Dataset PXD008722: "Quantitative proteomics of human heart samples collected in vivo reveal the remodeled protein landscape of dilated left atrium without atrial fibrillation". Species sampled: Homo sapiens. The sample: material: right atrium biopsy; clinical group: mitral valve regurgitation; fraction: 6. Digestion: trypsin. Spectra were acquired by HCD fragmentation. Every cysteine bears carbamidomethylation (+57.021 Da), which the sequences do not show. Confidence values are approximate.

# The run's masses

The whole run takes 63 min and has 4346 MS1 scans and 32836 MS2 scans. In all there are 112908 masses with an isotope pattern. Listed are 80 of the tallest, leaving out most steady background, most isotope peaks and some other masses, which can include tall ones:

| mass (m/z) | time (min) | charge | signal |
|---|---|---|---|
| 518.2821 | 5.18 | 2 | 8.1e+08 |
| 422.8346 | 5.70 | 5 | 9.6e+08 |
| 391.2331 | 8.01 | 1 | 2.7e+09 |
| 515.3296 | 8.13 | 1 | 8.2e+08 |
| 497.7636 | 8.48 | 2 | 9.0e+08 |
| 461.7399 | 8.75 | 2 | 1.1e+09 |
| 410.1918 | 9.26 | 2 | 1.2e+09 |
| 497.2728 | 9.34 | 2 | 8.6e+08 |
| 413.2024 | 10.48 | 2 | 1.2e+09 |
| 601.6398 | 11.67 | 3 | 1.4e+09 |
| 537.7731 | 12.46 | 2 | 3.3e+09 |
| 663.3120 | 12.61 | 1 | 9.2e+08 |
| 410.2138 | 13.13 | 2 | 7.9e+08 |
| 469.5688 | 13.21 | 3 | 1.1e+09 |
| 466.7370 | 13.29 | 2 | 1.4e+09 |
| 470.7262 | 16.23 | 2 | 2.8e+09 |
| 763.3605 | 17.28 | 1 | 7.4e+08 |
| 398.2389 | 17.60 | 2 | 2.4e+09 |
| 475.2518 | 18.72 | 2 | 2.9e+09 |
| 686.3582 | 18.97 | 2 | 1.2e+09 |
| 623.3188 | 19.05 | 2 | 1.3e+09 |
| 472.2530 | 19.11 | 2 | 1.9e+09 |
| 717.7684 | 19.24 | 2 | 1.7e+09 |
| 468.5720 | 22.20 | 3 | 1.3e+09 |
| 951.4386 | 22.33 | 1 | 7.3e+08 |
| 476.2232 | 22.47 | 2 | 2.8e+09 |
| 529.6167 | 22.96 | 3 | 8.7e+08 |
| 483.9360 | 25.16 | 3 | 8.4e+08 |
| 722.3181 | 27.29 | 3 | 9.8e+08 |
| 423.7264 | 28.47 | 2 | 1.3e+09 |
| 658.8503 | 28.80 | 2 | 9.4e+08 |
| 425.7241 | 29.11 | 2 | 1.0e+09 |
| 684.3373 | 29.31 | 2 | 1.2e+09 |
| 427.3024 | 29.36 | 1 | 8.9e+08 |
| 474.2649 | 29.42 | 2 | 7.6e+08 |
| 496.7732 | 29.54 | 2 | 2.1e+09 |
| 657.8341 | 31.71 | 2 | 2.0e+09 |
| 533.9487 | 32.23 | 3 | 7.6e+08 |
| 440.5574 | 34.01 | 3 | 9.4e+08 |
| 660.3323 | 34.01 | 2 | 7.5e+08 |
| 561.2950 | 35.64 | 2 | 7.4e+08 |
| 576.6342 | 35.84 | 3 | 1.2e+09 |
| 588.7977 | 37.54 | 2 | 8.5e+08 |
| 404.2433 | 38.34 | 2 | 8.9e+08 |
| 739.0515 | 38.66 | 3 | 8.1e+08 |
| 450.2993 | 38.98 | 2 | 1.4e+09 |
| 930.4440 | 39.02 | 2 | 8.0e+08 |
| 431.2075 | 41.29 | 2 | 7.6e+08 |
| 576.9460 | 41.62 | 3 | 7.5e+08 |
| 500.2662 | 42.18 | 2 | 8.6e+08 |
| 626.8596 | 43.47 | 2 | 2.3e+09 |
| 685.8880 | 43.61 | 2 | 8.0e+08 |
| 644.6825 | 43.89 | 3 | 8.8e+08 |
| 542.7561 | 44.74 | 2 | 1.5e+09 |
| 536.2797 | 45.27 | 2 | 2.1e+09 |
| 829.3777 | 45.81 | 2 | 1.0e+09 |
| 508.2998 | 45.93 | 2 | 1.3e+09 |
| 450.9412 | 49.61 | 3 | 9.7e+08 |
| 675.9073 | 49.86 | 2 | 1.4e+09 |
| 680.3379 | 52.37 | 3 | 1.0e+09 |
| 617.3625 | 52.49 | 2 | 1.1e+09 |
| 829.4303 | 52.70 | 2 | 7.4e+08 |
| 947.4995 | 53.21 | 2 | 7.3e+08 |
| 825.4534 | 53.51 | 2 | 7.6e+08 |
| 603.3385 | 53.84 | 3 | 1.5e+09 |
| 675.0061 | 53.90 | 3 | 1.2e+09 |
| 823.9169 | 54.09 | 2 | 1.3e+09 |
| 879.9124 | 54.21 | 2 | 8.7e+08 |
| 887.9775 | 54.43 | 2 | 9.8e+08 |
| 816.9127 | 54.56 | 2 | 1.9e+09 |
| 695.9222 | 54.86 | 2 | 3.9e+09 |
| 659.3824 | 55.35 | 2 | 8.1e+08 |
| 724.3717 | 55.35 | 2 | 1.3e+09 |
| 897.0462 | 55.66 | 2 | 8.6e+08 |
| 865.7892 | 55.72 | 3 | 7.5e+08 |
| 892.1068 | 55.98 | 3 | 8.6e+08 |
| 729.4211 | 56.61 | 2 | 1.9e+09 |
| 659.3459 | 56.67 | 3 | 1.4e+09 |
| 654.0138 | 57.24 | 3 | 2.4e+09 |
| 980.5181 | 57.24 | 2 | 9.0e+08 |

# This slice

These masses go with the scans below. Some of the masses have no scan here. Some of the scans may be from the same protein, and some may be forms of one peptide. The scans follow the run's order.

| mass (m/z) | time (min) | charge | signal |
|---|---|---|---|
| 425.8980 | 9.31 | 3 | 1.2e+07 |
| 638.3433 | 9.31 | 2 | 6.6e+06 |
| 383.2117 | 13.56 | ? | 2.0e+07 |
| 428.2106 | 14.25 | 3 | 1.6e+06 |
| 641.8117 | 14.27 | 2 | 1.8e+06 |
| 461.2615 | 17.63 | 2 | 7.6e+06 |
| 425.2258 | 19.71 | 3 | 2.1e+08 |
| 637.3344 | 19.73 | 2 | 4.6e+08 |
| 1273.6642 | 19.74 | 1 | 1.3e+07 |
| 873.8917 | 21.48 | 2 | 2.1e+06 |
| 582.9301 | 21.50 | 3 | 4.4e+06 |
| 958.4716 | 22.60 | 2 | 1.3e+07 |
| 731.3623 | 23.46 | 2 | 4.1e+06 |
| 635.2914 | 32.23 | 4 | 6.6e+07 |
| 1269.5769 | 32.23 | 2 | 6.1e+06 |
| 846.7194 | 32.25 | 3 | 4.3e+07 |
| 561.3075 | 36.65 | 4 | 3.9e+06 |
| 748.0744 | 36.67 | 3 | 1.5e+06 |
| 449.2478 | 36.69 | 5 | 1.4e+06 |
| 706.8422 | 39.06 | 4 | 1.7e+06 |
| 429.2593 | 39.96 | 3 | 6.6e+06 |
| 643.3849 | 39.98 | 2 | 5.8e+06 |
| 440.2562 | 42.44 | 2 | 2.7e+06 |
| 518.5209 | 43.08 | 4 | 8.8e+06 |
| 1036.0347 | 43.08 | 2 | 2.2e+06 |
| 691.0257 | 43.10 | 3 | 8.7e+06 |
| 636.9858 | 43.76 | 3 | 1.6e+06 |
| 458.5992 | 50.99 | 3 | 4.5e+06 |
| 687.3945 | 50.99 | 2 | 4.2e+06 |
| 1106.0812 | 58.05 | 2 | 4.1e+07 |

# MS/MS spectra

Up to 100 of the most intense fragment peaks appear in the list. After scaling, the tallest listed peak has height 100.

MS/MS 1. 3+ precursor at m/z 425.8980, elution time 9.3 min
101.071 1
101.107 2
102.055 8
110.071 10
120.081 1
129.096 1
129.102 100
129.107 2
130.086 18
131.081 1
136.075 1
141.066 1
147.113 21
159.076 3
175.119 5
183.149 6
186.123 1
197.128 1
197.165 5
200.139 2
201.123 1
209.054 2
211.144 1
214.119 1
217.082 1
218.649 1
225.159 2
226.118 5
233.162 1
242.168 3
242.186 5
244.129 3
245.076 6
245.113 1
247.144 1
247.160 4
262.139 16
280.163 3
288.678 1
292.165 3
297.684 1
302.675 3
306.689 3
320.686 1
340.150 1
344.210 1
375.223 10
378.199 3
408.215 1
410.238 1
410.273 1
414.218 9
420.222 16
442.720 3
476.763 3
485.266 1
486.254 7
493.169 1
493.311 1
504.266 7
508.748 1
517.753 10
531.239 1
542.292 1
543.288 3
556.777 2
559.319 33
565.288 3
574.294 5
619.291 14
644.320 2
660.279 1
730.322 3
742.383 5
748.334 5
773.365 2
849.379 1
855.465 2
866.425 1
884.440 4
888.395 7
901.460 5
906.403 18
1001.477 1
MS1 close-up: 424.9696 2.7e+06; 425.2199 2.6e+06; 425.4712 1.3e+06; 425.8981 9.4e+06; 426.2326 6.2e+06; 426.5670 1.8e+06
Fragment annotation:
* 147.113 = y1
* 262.139 = y2
* 375.223 = y3
* 504.266 = y4
* 619.291 = y5
* 748.334 = y6
* 849.379 = y7
* 906.403 = y8
* 517.753 = y9 2+
* 574.294 = y10 2+
* 242.186 = b2
* 901.460 = b8
* 565.288 = b10 2+
* 129.102 = y1-H2O
* 130.086 = y1-NH3
* 244.129 = y2-H2O
* 245.113 = y2-NH3
* 486.254 = y4-H2O
* 730.322 = y6-H2O
* 888.395 = y8-H2O
* 508.748 = y9-H2O 2+
* 225.159 = b2-NH3
* 410.273 = b4-NH3
* 320.686 = b6-NH3 2+
* 378.199 = b7-NH3 2+
* 884.440 = b8-NH3
* 442.720 = b8-NH3 2+
* 556.777 = b10-NH3 2+
* 101.107 = a1
* 420.222 = precursor-NH3 3+
* 131.081 = internal GT-CO
* 141.066 = internal GT-H2O
* 159.076 = internal GT
* 186.123 = internal KG
* 217.082 = internal ED-CO
* 245.076 = internal ED
* 102.055 = immonium E
Rank 1: KLKGTEDELDK (confidence 99%)
Protein: Tropomyosin alpha-1 chain (TPM1, P09493) (or a close relative)

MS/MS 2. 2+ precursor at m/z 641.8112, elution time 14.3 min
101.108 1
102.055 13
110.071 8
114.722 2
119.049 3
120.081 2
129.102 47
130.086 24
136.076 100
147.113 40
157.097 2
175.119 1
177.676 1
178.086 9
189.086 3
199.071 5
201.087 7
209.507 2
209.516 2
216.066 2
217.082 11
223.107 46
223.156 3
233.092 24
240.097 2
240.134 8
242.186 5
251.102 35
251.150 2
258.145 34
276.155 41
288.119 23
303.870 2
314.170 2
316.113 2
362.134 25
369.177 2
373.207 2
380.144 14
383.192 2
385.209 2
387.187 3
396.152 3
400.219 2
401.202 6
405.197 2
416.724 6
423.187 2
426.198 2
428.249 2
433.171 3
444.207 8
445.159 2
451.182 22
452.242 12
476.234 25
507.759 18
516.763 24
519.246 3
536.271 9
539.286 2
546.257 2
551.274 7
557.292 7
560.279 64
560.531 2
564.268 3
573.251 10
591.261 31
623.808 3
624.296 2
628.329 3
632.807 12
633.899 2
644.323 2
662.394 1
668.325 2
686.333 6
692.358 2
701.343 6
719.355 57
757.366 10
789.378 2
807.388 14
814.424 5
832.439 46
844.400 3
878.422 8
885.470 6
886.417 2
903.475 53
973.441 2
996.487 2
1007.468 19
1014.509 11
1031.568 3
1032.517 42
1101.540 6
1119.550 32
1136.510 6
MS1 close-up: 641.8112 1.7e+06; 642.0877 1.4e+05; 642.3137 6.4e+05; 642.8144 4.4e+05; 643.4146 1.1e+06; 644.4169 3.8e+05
Fragment annotation:
* 147.113 = y1
* 276.155 = y2
* 405.197 = y3
* 476.234 = y4
* 591.261 = y5
* 719.355 = y6
* 832.439 = y7
* 416.724 = y7 2+
* 903.475 = y8
* 452.242 = y8 2+
* 1032.517 = y9
* 516.763 = y9 2+
* 1119.550 = y10
* 560.279 = y10 2+
* 251.102 = b2
* 380.144 = b3
* 451.182 = b4
* 564.268 = b5
* 692.358 = b6
* 807.388 = b7
* 878.422 = b8
* 1007.468 = b9
* 1136.510 = b10
* 129.102 = y1-H2O
* 130.086 = y1-NH3
* 258.145 = y2-H2O
* 387.187 = y3-H2O
* 573.251 = y5-H2O
* 701.343 = y6-H2O
* 814.424 = y7-H2O
* 885.470 = y8-H2O
* 1014.509 = y9-H2O
* 507.759 = y9-H2O 2+
* 1101.540 = y10-H2O
* 551.274 = y10-H2O 2+
* 233.092 = b2-H2O
* 362.134 = b3-H2O
* 433.171 = b4-H2O
* 546.257 = b5-H2O
* 789.378 = b7-H2O
* 223.107 = a2
* 423.187 = a4
* 536.271 = a5
* 632.807 = precursor-H2O 2+
* 189.086 = internal SE-CO
* 199.071 = internal SE-H2O
* 201.087 = internal EA
* 217.082 = internal SE
* 242.186 = internal LK
* 288.119 = internal SEA
* 314.170 = internal EAL
* 316.113 = internal DAQ[Deamidated]
* 401.202 = internal SEAL
* 428.249 = internal ALKD
* 444.207 = internal KDAQ[Deamidated]
* 445.159 = internal DAQ[Deamidated]E
* 101.108 = immonium K
* 102.055 = immonium E
* 136.076 = immonium Y
Rank 1: YSEALKDAQ[Deamidated]EK (confidence 99%)
Protein: Tropomyosin alpha-1 chain (TPM1, P09493) (or a close relative)

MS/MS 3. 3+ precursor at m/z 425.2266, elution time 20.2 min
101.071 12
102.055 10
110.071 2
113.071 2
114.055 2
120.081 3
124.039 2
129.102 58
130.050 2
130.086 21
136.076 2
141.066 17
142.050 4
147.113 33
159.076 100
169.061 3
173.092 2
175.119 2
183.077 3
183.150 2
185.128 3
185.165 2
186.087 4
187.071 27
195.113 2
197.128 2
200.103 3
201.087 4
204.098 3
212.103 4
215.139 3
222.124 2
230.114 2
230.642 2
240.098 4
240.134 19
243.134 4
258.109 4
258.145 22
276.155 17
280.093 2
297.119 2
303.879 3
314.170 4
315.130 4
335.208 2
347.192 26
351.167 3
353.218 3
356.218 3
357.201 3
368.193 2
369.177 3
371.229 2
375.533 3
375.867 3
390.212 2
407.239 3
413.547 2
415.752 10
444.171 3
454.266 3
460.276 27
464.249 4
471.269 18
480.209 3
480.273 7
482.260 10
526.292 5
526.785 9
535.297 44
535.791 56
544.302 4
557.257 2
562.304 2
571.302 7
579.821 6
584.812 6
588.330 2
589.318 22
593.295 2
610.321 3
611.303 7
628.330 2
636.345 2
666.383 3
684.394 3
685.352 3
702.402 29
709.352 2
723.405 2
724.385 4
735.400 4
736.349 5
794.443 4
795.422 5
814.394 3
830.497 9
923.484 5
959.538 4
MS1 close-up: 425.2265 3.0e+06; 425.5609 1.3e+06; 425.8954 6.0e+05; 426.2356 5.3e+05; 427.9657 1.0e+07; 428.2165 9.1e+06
Fragment annotation:
* 147.113 = y1
* 276.155 = y2
* 347.192 = y3
* 460.276 = y4
* 230.642 = y4 2+
* 589.318 = y5
* 702.402 = y6
* 830.497 = y7
* 415.752 = y7 2+
* 959.538 = y8
* 480.273 = y8 2+
* 544.302 = y9 2+
* 579.821 = y10 2+
* 187.071 = b2
* 315.130 = b3
* 444.171 = b4
* 685.352 = b6
* 814.394 = b7
* 129.102 = y1-H2O
* 130.086 = y1-NH3
* 258.145 = y2-H2O
* 571.302 = y5-H2O
* 684.394 = y6-H2O
* 407.239 = y7-NH3 2+
* 471.269 = y8-H2O 2+
* 535.297 = y9-H2O 2+
* 535.791 = y9-NH3 2+
* 169.061 = b2-H2O
* 297.119 = b3-H2O
* 159.076 = a2
* 173.092 = internal AE-CO
* 183.077 = internal AE-H2O
* 185.128 = internal LA
* 200.103 = internal AQ
* 201.087 = internal AE
* 215.139 = internal LE-CO
* 230.114 = internal QE-CO
* 240.098 = internal QE-H2O
* 243.134 = internal LE
* 258.109 = internal QE
* 314.170 = internal ELA
* 353.218 = internal EKL-H2O
* 356.218 = internal LEL
* 371.229 = internal EKL
* 101.071 = immonium Q
* 102.055 = immonium E
Rank 1: DAQEKLELAEK (confidence 99%)
Protein: Tropomyosin alpha-1 chain (TPM1, P09493) (or a close relative)

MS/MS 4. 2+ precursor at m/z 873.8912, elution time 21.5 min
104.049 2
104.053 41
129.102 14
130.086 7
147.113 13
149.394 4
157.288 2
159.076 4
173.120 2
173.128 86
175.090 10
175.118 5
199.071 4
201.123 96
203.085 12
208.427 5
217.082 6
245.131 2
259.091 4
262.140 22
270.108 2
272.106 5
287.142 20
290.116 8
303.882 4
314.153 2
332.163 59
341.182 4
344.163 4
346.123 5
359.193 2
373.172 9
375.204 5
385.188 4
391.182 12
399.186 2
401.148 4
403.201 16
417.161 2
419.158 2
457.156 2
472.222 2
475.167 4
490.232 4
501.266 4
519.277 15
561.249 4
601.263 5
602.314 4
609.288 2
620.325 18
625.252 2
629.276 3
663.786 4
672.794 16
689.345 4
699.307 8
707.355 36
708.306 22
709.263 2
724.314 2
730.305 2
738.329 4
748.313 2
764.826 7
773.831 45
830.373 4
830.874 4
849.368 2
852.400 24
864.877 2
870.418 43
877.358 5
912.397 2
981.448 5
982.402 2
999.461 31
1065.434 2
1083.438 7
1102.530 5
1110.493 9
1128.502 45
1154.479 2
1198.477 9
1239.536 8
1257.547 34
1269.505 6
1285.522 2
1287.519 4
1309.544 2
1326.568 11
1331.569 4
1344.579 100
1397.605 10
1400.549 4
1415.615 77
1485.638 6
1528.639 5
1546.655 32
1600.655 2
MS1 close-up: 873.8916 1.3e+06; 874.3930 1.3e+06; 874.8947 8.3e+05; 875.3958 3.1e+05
Fragment annotation:
* 147.113 = y1
* 262.140 = y2
* 391.182 = y3
* 519.277 = y4
* 620.325 = y5
* 707.355 = y6
* 870.418 = y7
* 999.461 = y8
* 1128.502 = y9
* 1257.547 = y10
* 629.276 = y10 2+
* 1344.579 = y11
* 672.794 = y11 2+
* 1415.615 = y12
* 708.306 = y12 2+
* 1546.655 = y13
* 773.831 = y13 2+
* 830.373 = y14 2+
* 201.123 = b2
* 332.163 = b3
* 403.201 = b4
* 490.232 = b5
* 748.313 = b7
* 877.358 = b8
* 1485.638 = b13
* 1600.655 = b14
* 129.102 = y1-H2O
* 130.086 = y1-NH3
* 373.172 = y3-H2O
* 501.266 = y4-H2O
* 602.314 = y5-H2O
* 689.345 = y6-H2O
* 981.448 = y8-H2O
* 1110.493 = y9-H2O
* 1239.536 = y10-H2O
* 1326.568 = y11-H2O
* 663.786 = y11-H2O 2+
* 1397.605 = y12-H2O
* 699.307 = y12-H2O 2+
* 1528.639 = y13-H2O
* 764.826 = y13-H2O 2+
* 314.153 = b3-H2O
* 385.188 = b4-H2O
* 472.222 = b5-H2O
* 601.263 = b6-H2O
* 730.305 = b7-H2O
* 173.128 = a2
* 375.204 = a4
* 849.368 = a8
* 864.877 = precursor-H2O 2+
* 159.076 = internal AS
* 175.090 = internal MA-CO
* 199.071 = internal SE-H2O
* 203.085 = internal MA
* 217.082 = internal SE
* 245.131 = internal LM
* 259.091 = internal EE
* 272.106 = internal MAS-H2O
* 290.116 = internal MAS
* 341.182 = internal TKE-H2O
* 346.123 = internal SEE
* 359.193 = internal TKE
* 417.161 = internal ASEE
* 419.158 = internal MASE
* 475.167 = internal SEEE
* 104.053 = immonium M
* 830.874 = y14 2+ 13C
Rank 1: SLMASEEEYSTKEDK (confidence 99%)
Protein: a variant or close relative of Tropomyosin alpha-1 chain (TPM1, P09493)

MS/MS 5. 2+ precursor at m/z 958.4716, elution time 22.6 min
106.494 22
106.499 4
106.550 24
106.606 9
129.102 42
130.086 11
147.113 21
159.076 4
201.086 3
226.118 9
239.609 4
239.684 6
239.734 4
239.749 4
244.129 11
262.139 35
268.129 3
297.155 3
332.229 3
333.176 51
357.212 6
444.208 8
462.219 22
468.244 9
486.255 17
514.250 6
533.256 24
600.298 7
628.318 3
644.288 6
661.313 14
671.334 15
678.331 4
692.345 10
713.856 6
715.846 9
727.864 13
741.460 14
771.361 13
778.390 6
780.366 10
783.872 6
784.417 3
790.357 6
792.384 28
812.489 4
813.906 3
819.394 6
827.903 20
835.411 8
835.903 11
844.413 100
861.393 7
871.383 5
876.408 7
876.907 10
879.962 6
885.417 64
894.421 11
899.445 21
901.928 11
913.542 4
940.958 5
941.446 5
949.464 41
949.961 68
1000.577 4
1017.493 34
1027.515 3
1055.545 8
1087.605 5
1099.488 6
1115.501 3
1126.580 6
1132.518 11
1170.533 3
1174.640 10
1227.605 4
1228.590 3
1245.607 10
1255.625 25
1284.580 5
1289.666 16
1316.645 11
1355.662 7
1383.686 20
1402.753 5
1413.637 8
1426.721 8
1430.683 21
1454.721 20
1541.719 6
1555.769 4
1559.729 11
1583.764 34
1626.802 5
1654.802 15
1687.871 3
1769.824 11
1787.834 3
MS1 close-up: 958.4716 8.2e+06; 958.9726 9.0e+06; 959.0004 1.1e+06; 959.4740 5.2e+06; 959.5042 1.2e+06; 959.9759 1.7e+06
Fragment annotation:
* 147.113 = y1
* 262.139 = y2
* 333.176 = y3
* 462.219 = y4
* 533.256 = y5
* 661.313 = y6
* 790.357 = y7
* 861.393 = y8
* 1017.493 = y9
* 1132.518 = y10
* 1245.607 = y11
* 1316.645 = y12
* 1430.683 = y13
* 715.846 = y13 2+
* 1559.729 = y14
* 780.366 = y14 2+
* 844.413 = y15 2+
* 901.928 = y16 2+
* 357.212 = b3
* 486.255 = b4
* 600.298 = b5
* 671.334 = b6
* 784.417 = b7
* 899.445 = b8
* 1055.545 = b9
* 1126.580 = b10
* 1255.625 = b11
* 628.318 = b11 2+
* 1383.686 = b12
* 692.345 = b12 2+
* 1454.721 = b13
* 727.864 = b13 2+
* 1583.764 = b14
* 792.384 = b14 2+
* 1654.802 = b15
* 827.903 = b15 2+
* 1769.824 = b16
* 885.417 = b16 2+
* 129.102 = y1-H2O
* 130.086 = y1-NH3
* 244.129 = y2-H2O
* 444.208 = y4-H2O
* 644.288 = y6-NH3
* 1115.501 = y10-NH3
* 1227.605 = y11-H2O
* 1541.719 = y14-H2O
* 771.361 = y14-H2O 2+
* 835.411 = y15-H2O 2+
* 835.903 = y15-NH3 2+
* 468.244 = b4-H2O
* 783.872 = b14-NH3 2+
* 819.394 = b15-NH3 2+
* 876.408 = b16-H2O 2+
* 876.907 = b16-NH3 2+
* 1426.721 = a13
* 1555.769 = a14
* 1626.802 = a15
* 949.464 = precursor-H2O 2+
* 949.961 = precursor-NH3 2+
* 201.086 = internal AE
Rank 1: LDKENAIDRAEQAEADK (confidence 50%) / LDKENALDRAEQAEADK (confidence 50%)
Leucine and isoleucine cannot be told apart here.
Protein: Tropomyosin alpha-1 chain (TPM1, P09493) (or a close relative)

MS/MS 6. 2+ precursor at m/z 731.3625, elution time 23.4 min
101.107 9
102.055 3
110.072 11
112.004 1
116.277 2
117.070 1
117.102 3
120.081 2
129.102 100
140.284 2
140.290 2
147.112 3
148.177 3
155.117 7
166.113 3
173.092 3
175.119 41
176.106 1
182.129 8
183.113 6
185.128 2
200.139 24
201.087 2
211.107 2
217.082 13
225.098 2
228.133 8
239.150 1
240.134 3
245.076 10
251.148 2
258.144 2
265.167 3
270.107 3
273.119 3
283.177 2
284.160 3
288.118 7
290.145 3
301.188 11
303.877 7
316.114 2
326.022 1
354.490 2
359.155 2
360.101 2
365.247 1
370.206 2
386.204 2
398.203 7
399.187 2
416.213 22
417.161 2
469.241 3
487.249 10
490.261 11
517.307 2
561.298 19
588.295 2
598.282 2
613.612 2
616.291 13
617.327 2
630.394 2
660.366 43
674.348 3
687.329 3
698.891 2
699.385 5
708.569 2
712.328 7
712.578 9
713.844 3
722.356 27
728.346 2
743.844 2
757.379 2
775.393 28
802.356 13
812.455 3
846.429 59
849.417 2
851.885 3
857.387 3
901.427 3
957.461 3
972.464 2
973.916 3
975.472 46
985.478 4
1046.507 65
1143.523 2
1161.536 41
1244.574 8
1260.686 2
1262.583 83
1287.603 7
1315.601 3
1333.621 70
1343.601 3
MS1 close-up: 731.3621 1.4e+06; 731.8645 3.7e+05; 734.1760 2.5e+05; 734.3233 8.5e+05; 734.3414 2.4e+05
Fragment annotation:
* 175.119 = y1
* 290.145 = y2
* 490.261 = y4
* 561.298 = y5
* 660.366 = y6
* 775.393 = y7
* 846.429 = y8
* 975.472 = y9
* 1046.507 = y10
* 1161.536 = y11
* 1262.583 = y12
* 1333.621 = y13
* 200.139 = b2
* 301.188 = b3
* 416.213 = b4
* 487.249 = b5
* 616.291 = b6
* 687.329 = b7
* 802.356 = b8
* 901.427 = b9
* 972.464 = b10
* 1287.603 = b13
* 273.119 = y2-NH3
* 386.204 = y3-NH3
* 757.379 = y7-H2O
* 957.461 = y9-H2O
* 1143.523 = y11-H2O
* 1244.574 = y12-H2O
* 1315.601 = y13-H2O
* 182.129 = b2-H2O
* 183.113 = b2-NH3
* 283.177 = b3-H2O
* 284.160 = b3-NH3
* 398.203 = b4-H2O
* 399.187 = b4-NH3
* 469.241 = b5-H2O
* 598.282 = b6-H2O
* 101.107 = a1
* 588.295 = a6
* 722.356 = precursor-H2O 2+
* 173.092 = internal AT
* 201.087 = internal AE
* 217.082 = internal TD
* 240.134 = internal VAS-H2O
* 258.144 = internal VAS
* 270.107 = internal ATD-H2O
* 288.118 = internal ATD
* 316.114 = internal DAE
* 359.155 = internal ATDA
* 417.161 = internal TDAE
* 102.055 = immonium E
Rank 1: KATDAEADVASLN[Deamidated]R (confidence 99%)
Protein: Tropomyosin alpha-1 chain (TPM1, P09493) (or a close relative)

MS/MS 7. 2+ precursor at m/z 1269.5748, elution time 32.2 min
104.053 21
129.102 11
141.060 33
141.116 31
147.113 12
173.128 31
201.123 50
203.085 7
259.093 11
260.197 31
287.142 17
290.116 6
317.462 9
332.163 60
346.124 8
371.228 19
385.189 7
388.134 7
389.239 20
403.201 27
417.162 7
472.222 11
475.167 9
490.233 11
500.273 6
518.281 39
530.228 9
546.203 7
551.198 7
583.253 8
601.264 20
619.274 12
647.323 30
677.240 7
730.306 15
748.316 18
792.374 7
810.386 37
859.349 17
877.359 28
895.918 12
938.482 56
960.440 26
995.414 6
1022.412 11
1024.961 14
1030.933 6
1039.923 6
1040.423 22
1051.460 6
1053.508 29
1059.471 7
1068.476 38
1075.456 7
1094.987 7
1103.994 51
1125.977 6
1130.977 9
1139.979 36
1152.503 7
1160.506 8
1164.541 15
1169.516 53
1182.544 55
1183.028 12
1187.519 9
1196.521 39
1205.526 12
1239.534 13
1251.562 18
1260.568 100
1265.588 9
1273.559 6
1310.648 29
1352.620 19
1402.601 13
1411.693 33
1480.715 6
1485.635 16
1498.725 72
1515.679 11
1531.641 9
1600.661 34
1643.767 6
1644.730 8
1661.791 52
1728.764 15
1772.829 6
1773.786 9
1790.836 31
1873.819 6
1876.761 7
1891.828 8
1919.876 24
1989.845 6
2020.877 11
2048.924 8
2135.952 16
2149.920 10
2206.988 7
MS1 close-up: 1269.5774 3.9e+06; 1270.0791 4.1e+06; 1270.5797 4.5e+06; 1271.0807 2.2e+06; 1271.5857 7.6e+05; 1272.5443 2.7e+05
Against scan 4, this peptide measures about 791.37 Da heavier. The peaks in common include that scan's b3, b4, b5, b7, b8, b13, b14 and y1. Moved by the same mass: that scan's y2 to 1053.508 (y8 here), y3 to 1182.544 (y9 here), y4 to 1310.648 (y10 here), y5 to 1411.693 (y11 here), y6 to 1498.725 (y12 here).
Fragment annotation:
* 147.113 = y1
* 260.197 = y2
* 389.239 = y3
* 518.281 = y4
* 647.323 = y5
* 810.386 = y6
* 938.482 = y7
* 1053.508 = y8
* 1182.544 = y9
* 1310.648 = y10
* 1411.693 = y11
* 1498.725 = y12
* 1661.791 = y13
* 1790.836 = y14
* 895.918 = y14 2+
* 1919.876 = y15
* 960.440 = y15 2+
* 2048.924 = y16
* 1024.961 = y16 2+
* 2135.952 = y17
* 1068.476 = y17 2+
* 2206.988 = y18
* 1103.994 = y18 2+
* 1169.516 = y19 2+
* 201.123 = b2
* 332.163 = b3
* 403.201 = b4
* 490.233 = b5
* 619.274 = b6
* 748.316 = b7
* 877.359 = b8
* 1040.423 = b9
* 1485.635 = b13
* 1600.661 = b14
* 1728.764 = b15
* 1891.828 = b16
* 2020.877 = b17
* 2149.920 = b18
* 1075.456 = b18 2+
* 1139.979 = b19 2+
* 1196.521 = b20 2+
* 129.102 = y1-H2O
* 371.228 = y3-H2O
* 500.273 = y4-H2O
* 792.374 = y6-H2O
* 1164.541 = y9-H2O
* 1480.715 = y12-H2O
* 1643.767 = y13-H2O
* 1772.829 = y14-H2O
* 1059.471 = y17-H2O 2+
* 1094.987 = y18-H2O 2+
* 1160.506 = y19-H2O 2+
* 385.189 = b4-H2O
* 472.222 = b5-H2O
* 601.264 = b6-H2O
* 730.306 = b7-H2O
* 859.349 = b8-H2O
* 1022.412 = b9-H2O
* 1873.819 = b16-H2O
* 1130.977 = b19-H2O 2+
* 1187.519 = b20-H2O 2+
* 173.128 = a2
* 1260.568 = precursor-H2O 2+
* 203.085 = internal MA
* 259.093 = internal EE
* 290.116 = internal MAS
* 346.124 = internal SEE
* 388.134 = internal EEE
* 417.162 = internal ASEE
* 475.167 = internal SEEE
* 551.198 = internal EEEY
* 104.053 = immonium M
Rank 1: SLMASEEEYSTKEDKYEEEIK (confidence 99%)
Protein: a variant or close relative of Tropomyosin alpha-1 chain (TPM1, P09493)

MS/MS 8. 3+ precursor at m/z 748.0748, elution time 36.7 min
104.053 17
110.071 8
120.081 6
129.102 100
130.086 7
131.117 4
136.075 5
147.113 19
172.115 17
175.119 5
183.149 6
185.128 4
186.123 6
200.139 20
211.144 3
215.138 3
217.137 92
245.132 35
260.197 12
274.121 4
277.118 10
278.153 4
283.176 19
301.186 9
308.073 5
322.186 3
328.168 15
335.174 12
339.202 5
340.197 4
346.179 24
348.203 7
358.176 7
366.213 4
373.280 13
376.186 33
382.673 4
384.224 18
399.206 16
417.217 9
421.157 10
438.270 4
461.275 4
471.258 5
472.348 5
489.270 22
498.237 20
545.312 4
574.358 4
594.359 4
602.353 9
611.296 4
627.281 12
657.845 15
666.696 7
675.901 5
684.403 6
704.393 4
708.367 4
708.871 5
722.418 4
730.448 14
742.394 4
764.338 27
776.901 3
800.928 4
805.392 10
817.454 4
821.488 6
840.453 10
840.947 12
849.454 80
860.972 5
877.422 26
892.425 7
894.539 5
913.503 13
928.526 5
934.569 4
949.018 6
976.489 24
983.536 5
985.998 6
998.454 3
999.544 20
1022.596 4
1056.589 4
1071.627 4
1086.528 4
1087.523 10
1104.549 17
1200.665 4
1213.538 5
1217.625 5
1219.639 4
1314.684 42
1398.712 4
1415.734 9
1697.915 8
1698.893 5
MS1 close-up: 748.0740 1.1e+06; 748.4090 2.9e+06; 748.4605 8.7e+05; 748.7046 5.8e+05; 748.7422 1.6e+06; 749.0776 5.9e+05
Fragment annotation:
* 147.113 = y1
* 278.153 = y2
* 335.174 = y3
* 498.237 = y4
* 627.281 = y5
* 764.338 = y6
* 382.673 = y6 2+
* 877.422 = y7
* 976.489 = y8
* 1104.549 = y9
* 1217.625 = y10
* 1314.684 = y11
* 657.845 = y11 2+
* 1415.734 = y12
* 708.367 = y12 2+
* 800.928 = y14 2+
* 1697.915 = y15
* 849.454 = y15 2+
* 913.503 = y16 2+
* 949.018 = y17 2+
* 999.544 = y18 2+
* 666.696 = y18 3+
* 704.393 = y19 3+
* 245.132 = b2
* 346.179 = b3
* 417.217 = b4
* 545.312 = b5
* 928.526 = b9
* 129.102 = y1-H2O
* 130.086 = y1-NH3
* 1087.523 = y9-NH3
* 1398.712 = y12-NH3
* 840.453 = y15-H2O 2+
* 840.947 = y15-NH3 2+
* 328.168 = b3-H2O
* 399.206 = b4-H2O
* 217.137 = a2
* 742.394 = precursor-NH3 3+
* 183.149 = internal PI-CO
* 186.123 = internal GK
* 200.139 = internal AK
* 211.144 = internal PI
* 215.138 = internal IT
* 283.176 = internal KPG
* 301.186 = internal TAK
* 339.202 = internal PIQ
* 384.224 = internal PGKT
* 438.270 = internal PIQV
* 594.359 = internal PGKTPI
* 104.053 = immonium M
* 110.071 = immonium H
* 136.075 = immonium Y
* 708.871 = y12 2+ 13C
Rank 1: MITAKPGKTPIQVLHEYGMK (confidence 99%)
Protein: Interferon-inducible double-stranded RNA-dependent protein kinase activator A (PRKRA, O75569)

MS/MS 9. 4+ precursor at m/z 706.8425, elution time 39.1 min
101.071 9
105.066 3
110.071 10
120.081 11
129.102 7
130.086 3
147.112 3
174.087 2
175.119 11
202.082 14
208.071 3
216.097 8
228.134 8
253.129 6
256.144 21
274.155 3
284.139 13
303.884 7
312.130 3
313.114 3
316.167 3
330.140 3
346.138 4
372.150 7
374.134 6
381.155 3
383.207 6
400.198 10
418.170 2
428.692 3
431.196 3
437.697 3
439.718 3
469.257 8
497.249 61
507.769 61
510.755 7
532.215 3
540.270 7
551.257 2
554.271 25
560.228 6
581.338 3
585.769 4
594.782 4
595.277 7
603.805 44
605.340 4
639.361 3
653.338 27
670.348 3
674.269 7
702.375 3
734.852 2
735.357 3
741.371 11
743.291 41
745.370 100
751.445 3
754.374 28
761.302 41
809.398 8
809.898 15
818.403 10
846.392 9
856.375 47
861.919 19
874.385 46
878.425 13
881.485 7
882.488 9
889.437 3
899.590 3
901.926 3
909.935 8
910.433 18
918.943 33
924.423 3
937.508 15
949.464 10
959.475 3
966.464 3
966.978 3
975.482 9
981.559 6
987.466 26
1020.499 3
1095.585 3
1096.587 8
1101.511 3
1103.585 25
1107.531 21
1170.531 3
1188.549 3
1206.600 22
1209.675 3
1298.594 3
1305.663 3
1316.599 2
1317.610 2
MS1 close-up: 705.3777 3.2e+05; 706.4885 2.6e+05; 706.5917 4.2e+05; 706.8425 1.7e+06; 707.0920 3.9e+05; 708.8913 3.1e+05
Fragment annotation: no ion series assigned
Rank 1: unidentified

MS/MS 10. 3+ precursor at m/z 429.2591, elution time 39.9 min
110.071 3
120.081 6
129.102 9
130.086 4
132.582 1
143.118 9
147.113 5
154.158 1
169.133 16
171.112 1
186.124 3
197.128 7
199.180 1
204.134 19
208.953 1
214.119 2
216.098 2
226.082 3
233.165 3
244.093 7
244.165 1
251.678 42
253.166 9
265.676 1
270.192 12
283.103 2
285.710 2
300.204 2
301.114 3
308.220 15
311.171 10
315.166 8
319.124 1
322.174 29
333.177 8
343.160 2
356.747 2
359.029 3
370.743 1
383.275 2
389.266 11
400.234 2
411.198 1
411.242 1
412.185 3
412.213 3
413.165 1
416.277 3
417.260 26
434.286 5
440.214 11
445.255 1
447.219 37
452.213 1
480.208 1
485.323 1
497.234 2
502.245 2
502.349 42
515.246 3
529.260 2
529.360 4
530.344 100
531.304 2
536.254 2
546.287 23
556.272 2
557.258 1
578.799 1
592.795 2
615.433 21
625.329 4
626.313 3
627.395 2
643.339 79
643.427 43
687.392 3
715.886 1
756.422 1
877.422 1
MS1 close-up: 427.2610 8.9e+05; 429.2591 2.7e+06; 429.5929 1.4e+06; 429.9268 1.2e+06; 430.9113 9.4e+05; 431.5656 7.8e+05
Fragment annotation:
* 147.113 = y1
* 204.134 = y2
* 333.177 = y3
* 447.219 = y4
* 546.287 = y5
* 643.339 = y6
* 322.174 = y6 2+
* 756.422 = y7
* 270.192 = b2
* 417.260 = b3
* 530.344 = b4
* 265.676 = b4 2+
* 643.427 = b5
* 370.743 = b6 2+
* 129.102 = y1-H2O
* 130.086 = y1-NH3
* 186.124 = y2-H2O
* 315.166 = y3-H2O
* 529.260 = y5-NH3
* 625.329 = y6-H2O
* 626.313 = y6-NH3
* 253.166 = b2-NH3
* 400.234 = b3-NH3
* 389.266 = a3
* 502.349 = a4
* 615.433 = a5
* 169.133 = internal PV-CO
* 197.128 = internal PV
* 214.119 = internal VN
* 216.098 = internal NE-CO
* 226.082 = internal NE-H2O
* 244.093 = internal NE
* 283.103 = internal NEG-H2O
* 301.114 = internal NEG
* 311.171 = internal PVN
* 343.160 = internal VNE
* 440.214 = internal PVNE
* 497.234 = internal PVNEG
* 120.081 = immonium F
Rank 1: LRFILPVNEGK (confidence 99%)
Protein: Ribosome maturation protein SBDS (SBDS, Q9Y3A5)

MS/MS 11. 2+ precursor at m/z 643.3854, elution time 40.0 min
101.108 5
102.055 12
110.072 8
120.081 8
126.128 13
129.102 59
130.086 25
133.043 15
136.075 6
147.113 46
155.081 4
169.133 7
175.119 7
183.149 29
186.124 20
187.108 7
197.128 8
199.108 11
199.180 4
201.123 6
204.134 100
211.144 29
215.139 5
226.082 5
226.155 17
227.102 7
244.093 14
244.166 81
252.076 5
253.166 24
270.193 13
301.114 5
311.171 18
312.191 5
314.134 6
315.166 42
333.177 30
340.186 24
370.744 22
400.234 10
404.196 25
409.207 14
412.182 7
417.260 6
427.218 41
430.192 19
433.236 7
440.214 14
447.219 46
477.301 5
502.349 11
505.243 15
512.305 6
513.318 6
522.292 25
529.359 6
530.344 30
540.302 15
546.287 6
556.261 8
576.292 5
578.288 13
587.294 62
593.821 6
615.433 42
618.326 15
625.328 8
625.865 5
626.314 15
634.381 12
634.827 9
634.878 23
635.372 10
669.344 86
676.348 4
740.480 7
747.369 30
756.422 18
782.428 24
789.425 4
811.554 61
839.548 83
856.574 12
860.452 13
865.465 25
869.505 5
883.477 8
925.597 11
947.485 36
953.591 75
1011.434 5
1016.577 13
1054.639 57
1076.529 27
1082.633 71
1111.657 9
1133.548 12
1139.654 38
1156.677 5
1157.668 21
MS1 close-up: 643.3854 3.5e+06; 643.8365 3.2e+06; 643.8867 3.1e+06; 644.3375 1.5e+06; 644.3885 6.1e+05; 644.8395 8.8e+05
The same neutral mass as scan 10, in a different charge state and at about the same time. Shared peaks include that scan's b4, b6 2+, y1, y2, y3, y4, y5 and y7.
Fragment annotation:
* 147.113 = y1
* 204.134 = y2
* 333.177 = y3
* 447.219 = y4
* 546.287 = y5
* 756.422 = y7
* 869.505 = y8
* 1016.577 = y9
* 270.193 = b2
* 417.260 = b3
* 530.344 = b4
* 740.480 = b6
* 370.744 = b6 2+
* 839.548 = b7
* 953.591 = b8
* 477.301 = b8 2+
* 1082.633 = b9
* 1139.654 = b10
* 129.102 = y1-H2O
* 130.086 = y1-NH3
* 186.124 = y2-H2O
* 187.108 = y2-NH3
* 315.166 = y3-H2O
* 430.192 = y4-NH3
* 625.328 = y6-H2O
* 626.314 = y6-NH3
* 253.166 = b2-NH3
* 400.234 = b3-NH3
* 513.318 = b4-NH3
* 502.349 = a4
* 811.554 = a7
* 925.597 = a8
* 1054.639 = a9
* 1111.657 = a10
* 634.381 = precursor-H2O 2+
* 301.114 = internal NEG
* 311.171 = internal PVN
* 440.214 = internal PVNE
* 101.108 = immonium K
* 102.055 = immonium E
* 120.081 = immonium F
Rank 1: LRFILPVNEGK (confidence 99%)
Protein: Ribosome maturation protein SBDS (SBDS, Q9Y3A5)

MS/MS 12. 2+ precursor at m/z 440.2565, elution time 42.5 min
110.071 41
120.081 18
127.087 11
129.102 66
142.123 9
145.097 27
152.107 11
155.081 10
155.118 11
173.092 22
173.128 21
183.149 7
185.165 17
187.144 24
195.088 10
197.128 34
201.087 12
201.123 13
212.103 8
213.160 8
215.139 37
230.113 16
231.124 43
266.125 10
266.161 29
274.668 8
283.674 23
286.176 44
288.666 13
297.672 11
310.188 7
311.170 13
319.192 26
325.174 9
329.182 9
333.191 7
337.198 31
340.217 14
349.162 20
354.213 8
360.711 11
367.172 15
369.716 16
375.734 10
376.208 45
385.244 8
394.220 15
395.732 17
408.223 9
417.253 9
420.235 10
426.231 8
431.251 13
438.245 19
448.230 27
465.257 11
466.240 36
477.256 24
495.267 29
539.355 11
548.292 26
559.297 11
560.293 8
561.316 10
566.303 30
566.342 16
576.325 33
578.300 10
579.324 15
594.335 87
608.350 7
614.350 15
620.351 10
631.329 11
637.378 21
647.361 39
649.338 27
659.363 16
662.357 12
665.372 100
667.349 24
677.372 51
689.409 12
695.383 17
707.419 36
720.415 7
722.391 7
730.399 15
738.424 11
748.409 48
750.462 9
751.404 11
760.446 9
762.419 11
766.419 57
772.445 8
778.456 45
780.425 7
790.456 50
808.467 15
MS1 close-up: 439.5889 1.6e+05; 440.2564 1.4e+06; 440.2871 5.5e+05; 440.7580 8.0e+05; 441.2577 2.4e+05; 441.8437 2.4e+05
Fragment annotation: no ion series assigned
Rank 1: no peptide assigned

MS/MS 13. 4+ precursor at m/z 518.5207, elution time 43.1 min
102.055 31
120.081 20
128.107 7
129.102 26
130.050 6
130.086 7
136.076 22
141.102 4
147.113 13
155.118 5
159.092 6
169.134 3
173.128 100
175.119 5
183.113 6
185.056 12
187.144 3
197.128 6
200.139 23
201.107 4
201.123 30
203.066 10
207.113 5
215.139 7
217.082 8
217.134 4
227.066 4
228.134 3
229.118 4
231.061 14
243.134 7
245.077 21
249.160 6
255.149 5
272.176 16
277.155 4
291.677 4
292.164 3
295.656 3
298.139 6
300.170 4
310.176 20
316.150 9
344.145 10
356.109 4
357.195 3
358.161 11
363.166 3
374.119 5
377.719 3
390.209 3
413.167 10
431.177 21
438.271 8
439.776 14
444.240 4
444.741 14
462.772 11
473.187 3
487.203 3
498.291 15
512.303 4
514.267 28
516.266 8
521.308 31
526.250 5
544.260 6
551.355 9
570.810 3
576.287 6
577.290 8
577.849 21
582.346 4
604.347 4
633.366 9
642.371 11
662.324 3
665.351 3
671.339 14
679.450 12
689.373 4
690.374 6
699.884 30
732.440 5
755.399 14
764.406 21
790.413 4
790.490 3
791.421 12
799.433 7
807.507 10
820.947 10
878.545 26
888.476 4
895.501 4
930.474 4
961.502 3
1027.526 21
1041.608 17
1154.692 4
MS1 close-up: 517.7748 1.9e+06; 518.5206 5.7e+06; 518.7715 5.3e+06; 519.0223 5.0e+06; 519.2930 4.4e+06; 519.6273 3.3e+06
Fragment annotation:
* 147.113 = y1
* 310.176 = y2
* 438.271 = y3
* 551.355 = y4
* 679.450 = y5
* 807.507 = y6
* 878.545 = y7
* 439.776 = y7 2+
* 1041.608 = y8
* 521.308 = y8 2+
* 1154.692 = y9
* 577.849 = y9 2+
* 642.371 = y10 2+
* 699.884 = y11 2+
* 764.406 = y12 2+
* 820.947 = y13 2+
* 201.123 = b2
* 316.150 = b3
* 431.177 = b4
* 544.260 = b5
* 129.102 = y1-H2O
* 130.086 = y1-NH3
* 292.164 = y2-H2O
* 633.366 = y10-H2O 2+
* 755.399 = y12-H2O 2+
* 183.113 = b2-H2O
* 298.139 = b3-H2O
* 413.167 = b4-H2O
* 526.250 = b5-H2O
* 173.128 = a2
* 516.266 = a5
* 514.267 = precursor-NH3 4+
* 203.066 = internal DD-CO
* 215.139 = internal LE-CO
* 217.082 = internal ED-CO
* 227.066 = internal ED-H2O
* 229.118 = internal ID
* 231.061 = internal DD
* 243.134 = internal LE
* 245.077 = internal ED
* 249.160 = internal LY-CO
* 277.155 = internal LY
* 344.145 = internal IDD
* 356.109 = internal EDE-H2O
* 358.161 = internal DLE
* 363.166 = internal YAQ
* 374.119 = internal EDE
* 473.187 = internal DDLE
* 487.203 = internal LEDE
* 102.055 = immonium E
* 136.076 = immonium Y
Rank 1: SIDDLEDELYAQKLKYK (confidence 99%)
Protein: Tropomyosin alpha-1 chain (TPM1, P09493)

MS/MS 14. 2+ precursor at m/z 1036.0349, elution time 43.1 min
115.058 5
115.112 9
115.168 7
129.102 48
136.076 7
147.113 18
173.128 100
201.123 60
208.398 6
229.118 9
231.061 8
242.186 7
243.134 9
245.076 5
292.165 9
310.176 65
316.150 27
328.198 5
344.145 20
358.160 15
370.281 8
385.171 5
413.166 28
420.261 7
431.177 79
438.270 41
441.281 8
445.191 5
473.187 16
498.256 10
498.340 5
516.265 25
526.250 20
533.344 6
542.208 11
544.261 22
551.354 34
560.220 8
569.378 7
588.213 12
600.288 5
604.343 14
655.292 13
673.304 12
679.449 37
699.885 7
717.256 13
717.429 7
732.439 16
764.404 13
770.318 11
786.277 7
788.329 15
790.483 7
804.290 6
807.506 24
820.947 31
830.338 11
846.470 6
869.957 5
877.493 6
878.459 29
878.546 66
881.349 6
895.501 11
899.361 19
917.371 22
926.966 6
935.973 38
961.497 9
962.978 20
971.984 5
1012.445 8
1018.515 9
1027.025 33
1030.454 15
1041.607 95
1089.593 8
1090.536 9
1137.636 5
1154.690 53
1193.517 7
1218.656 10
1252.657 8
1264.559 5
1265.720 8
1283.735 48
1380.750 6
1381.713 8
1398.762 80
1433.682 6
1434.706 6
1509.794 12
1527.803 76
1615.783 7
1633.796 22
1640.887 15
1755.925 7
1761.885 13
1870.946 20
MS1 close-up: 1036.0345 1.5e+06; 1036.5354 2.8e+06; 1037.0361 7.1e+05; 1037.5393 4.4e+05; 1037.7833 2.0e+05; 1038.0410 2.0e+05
The same neutral mass as scan 13, in a different charge state and at about the same time. Recurring here: scan 13's y5, y6, y7, y8, y9, y11 2+, y12 2+ and y13 2+.
Fragment annotation:
* 147.113 = y1
* 310.176 = y2
* 438.270 = y3
* 551.354 = y4
* 679.449 = y5
* 807.506 = y6
* 878.546 = y7
* 1041.607 = y8
* 1154.690 = y9
* 1283.735 = y10
* 1398.762 = y11
* 699.885 = y11 2+
* 1527.803 = y12
* 764.404 = y12 2+
* 1640.887 = y13
* 820.947 = y13 2+
* 1755.925 = y14
* 878.459 = y14 2+
* 1870.946 = y15
* 935.973 = y15 2+
* 201.123 = b2
* 316.150 = b3
* 431.177 = b4
* 544.261 = b5
* 673.304 = b6
* 788.329 = b7
* 917.371 = b8
* 1030.454 = b9
* 1193.517 = b10
* 1264.559 = b11
* 1633.796 = b14
* 1761.885 = b15
* 962.978 = b16 2+
* 129.102 = y1-H2O
* 292.165 = y2-H2O
* 420.261 = y3-H2O
* 533.344 = y4-H2O
* 790.483 = y6-NH3
* 1265.720 = y10-H2O
* 1380.750 = y11-H2O
* 1509.794 = y12-H2O
* 926.966 = y15-H2O 2+
* 413.166 = b4-H2O
* 526.250 = b5-H2O
* 655.292 = b6-H2O
* 770.318 = b7-H2O
* 899.361 = b8-H2O
* 1012.445 = b9-H2O
* 1615.783 = b14-H2O
* 173.128 = a2
* 516.265 = a5
* 1027.025 = precursor-H2O 2+
* 229.118 = internal ID
* 231.061 = internal DD
* 242.186 = internal KL
* 243.134 = internal LE
* 245.076 = internal ED
* 328.198 = internal AQK
* 344.145 = internal IDD
* 358.160 = internal DLE
* 370.281 = internal KLK
* 441.281 = internal AQKL
* 473.187 = internal DDLE
* 498.340 = internal QKLK
* 136.076 = immonium Y
Rank 1: SIDDLEDELYAQKLKYK (confidence 99%)
Protein: Tropomyosin alpha-1 chain (TPM1, P09493)

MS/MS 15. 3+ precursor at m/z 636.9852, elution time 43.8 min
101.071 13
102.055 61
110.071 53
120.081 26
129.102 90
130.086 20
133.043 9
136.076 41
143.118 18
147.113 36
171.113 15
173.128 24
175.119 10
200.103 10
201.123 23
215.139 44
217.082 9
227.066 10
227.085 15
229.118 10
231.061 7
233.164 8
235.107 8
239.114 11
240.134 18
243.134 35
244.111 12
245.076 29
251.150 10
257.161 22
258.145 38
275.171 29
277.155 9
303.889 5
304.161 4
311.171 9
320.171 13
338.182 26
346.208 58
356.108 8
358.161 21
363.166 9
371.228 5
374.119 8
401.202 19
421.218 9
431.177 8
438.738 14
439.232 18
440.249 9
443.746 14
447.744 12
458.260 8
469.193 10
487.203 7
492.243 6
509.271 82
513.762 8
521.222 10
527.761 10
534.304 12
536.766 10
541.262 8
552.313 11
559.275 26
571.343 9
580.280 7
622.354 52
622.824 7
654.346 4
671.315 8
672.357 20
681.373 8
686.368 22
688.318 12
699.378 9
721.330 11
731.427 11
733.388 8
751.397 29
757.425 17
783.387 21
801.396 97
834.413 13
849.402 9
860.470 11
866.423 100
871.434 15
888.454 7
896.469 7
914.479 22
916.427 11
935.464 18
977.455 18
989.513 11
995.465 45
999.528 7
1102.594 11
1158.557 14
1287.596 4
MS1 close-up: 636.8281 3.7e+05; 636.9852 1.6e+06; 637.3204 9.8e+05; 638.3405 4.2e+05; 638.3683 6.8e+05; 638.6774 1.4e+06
Fragment annotation:
* 147.113 = y1
* 275.171 = y2
* 346.208 = y3
* 509.271 = y4
* 622.354 = y5
* 751.397 = y6
* 866.423 = y7
* 995.465 = y8
* 243.134 = b2
* 371.228 = b3
* 458.260 = b4
* 571.343 = b5
* 686.368 = b6
* 801.396 = b7
* 401.202 = b7 2+
* 914.479 = b8
* 1158.557 = b10
* 1287.596 = b11
* 129.102 = y1-H2O
* 130.086 = y1-NH3
* 257.161 = y2-H2O
* 258.145 = y2-NH3
* 492.243 = y4-NH3
* 733.388 = y6-H2O
* 849.402 = y7-NH3
* 977.455 = y8-H2O
* 440.249 = b4-H2O
* 783.387 = b7-H2O
* 896.469 = b8-H2O
* 215.139 = a2
* 173.128 = internal SI-CO
* 200.103 = internal AQ
* 201.123 = internal SI
* 217.082 = internal ED-CO
* 227.066 = internal ED-H2O
* 229.118 = internal ID
* 231.061 = internal DD
* 235.107 = internal YA
* 245.076 = internal ED
* 277.155 = internal LY
* 356.108 = internal EDE-H2O
* 358.161 = internal DLE
* 363.166 = internal YAQ
* 374.119 = internal EDE
* 431.177 = internal SIDD
* 487.203 = internal LEDE
* 521.222 = internal DELY
* 101.071 = immonium Q
* 102.055 = immonium E
* 136.076 = immonium Y
Rank 1: LEKSIDDLEDELYAQK (confidence 99%)
Protein: Tropomyosin alpha-1 chain (TPM1, P09493)

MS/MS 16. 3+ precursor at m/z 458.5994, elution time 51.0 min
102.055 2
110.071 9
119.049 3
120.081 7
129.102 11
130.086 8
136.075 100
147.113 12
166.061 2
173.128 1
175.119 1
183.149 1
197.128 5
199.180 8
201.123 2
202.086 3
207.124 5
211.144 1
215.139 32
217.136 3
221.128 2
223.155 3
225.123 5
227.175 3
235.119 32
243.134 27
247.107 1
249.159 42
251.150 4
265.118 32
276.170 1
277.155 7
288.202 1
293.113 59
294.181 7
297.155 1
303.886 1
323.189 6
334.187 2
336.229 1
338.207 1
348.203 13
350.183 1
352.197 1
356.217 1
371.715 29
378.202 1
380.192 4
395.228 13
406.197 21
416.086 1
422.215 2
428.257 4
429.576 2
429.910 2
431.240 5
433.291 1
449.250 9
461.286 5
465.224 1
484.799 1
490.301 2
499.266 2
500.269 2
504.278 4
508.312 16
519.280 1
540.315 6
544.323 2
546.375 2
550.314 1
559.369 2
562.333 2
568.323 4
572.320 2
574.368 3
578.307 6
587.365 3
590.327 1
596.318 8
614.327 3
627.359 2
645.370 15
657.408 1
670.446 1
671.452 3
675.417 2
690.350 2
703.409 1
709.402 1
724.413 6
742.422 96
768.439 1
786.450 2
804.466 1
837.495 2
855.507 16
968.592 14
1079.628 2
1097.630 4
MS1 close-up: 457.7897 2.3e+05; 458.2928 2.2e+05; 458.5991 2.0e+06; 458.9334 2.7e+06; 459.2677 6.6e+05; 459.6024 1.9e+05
Fragment annotation:
* 147.113 = y1
* 294.181 = y2
* 395.228 = y3
* 508.312 = y4
* 645.370 = y5
* 323.189 = y5 2+
* 742.422 = y6
* 371.715 = y6 2+
* 855.507 = y7
* 428.257 = y7 2+
* 968.592 = y8
* 484.799 = y8 2+
* 1097.630 = y9
* 277.155 = b2
* 406.197 = b3
* 519.280 = b4
* 129.102 = y1-H2O
* 130.086 = y1-NH3
* 276.170 = y2-H2O
* 490.301 = y4-H2O
* 627.359 = y5-H2O
* 724.413 = y6-H2O
* 837.495 = y7-H2O
* 1079.628 = y9-H2O
* 540.315 = y9-H2O 2+
* 249.159 = a2
* 378.202 = a3
* 183.149 = internal LP-CO
* 197.128 = internal IT-H2O
* 199.180 = internal LL-CO
* 207.124 = internal PH-CO
* 211.144 = internal LP
* 215.139 = internal IT
* 223.155 = internal HI-CO
* 225.123 = internal EL-H2O
* 227.175 = internal LL
* 235.119 = internal PH
* 243.134 = internal EL
* 251.150 = internal HI
* 265.118 = internal YE-CO
* 293.113 = internal YE
* 334.187 = internal HIT-H2O
* 338.207 = internal ELL-H2O
* 348.203 = internal LPH
* 352.197 = internal HIT
* 356.217 = internal ELL
* 449.250 = internal PHIT
* 461.286 = internal LLPH
* 499.266 = internal HITF
* 596.318 = internal PHITF
* 102.055 = immonium E
* 110.071 = immonium H
* 120.081 = immonium F
* 136.075 = immonium Y
Rank 1: IYELLPHITFK (confidence 99%)
Protein: Eukaryotic translation initiation factor 4E type 3 (EIF4E3, Q8N5X7)

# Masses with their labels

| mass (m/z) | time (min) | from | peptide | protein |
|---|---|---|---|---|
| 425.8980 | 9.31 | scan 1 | KLKGTEDELDK | TPM1 (or a close relative) |
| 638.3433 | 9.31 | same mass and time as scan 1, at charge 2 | KLKGTEDELDK | TPM1 (or a close relative) |
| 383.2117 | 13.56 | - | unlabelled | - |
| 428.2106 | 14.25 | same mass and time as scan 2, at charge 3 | YSEALKDAQ[Deamidated]EK | TPM1 (or a close relative) |
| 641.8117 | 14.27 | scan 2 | YSEALKDAQ[Deamidated]EK | TPM1 (or a close relative) |
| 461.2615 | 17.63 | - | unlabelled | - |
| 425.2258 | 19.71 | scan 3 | DAQEKLELAEK | TPM1 (or a close relative) |
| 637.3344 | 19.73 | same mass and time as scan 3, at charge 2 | DAQEKLELAEK | TPM1 (or a close relative) |
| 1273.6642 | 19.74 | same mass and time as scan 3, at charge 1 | DAQEKLELAEK | TPM1 (or a close relative) |
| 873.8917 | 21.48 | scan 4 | SLMASEEEYSTKEDK | a variant or close relative of TPM1 |
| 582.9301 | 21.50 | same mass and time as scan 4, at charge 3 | SLMASEEEYSTKEDK | a variant or close relative of TPM1 |
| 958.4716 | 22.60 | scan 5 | LDKENAIDRAEQAEADK (I or L uncertain) | TPM1 (or a close relative) |
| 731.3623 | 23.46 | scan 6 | KATDAEADVASLN[Deamidated]R | TPM1 (or a close relative) |
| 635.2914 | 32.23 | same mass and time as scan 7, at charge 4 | SLMASEEEYSTKEDKYEEEIK | a variant or close relative of TPM1 |
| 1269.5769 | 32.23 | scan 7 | SLMASEEEYSTKEDKYEEEIK | a variant or close relative of TPM1 |
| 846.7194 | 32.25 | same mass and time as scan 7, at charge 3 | SLMASEEEYSTKEDKYEEEIK | a variant or close relative of TPM1 |
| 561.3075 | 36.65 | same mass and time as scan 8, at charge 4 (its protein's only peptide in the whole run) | MITAKPGKTPIQVLHEYGMK | PRKRA (rests on one peptide) |
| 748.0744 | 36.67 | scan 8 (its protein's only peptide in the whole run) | MITAKPGKTPIQVLHEYGMK | PRKRA (rests on one peptide) |
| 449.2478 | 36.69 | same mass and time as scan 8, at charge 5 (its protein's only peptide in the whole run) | MITAKPGKTPIQVLHEYGMK | PRKRA (rests on one peptide) |
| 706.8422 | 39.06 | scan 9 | unlabelled | - |
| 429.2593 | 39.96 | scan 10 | LRFILPVNEGK | SBDS |
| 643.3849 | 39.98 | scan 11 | LRFILPVNEGK | SBDS |
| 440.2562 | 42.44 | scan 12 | unlabelled | - |
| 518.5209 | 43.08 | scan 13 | SIDDLEDELYAQKLKYK | TPM1 |
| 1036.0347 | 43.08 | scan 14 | SIDDLEDELYAQKLKYK | TPM1 |
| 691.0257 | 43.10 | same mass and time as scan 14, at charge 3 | SIDDLEDELYAQKLKYK | TPM1 |
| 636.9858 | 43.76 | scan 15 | LEKSIDDLEDELYAQK | TPM1 |
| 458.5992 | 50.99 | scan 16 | IYELLPHITFK | EIF4E3 |
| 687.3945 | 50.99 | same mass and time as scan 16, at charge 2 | IYELLPHITFK | EIF4E3 |
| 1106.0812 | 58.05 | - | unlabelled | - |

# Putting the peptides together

- Scans 1, 2, 3, 4, 5, 6, 7, 13, 14 and 15: 9 peptides of Tropomyosin alpha-1 chain (TPM1, P09493) or of its close relatives.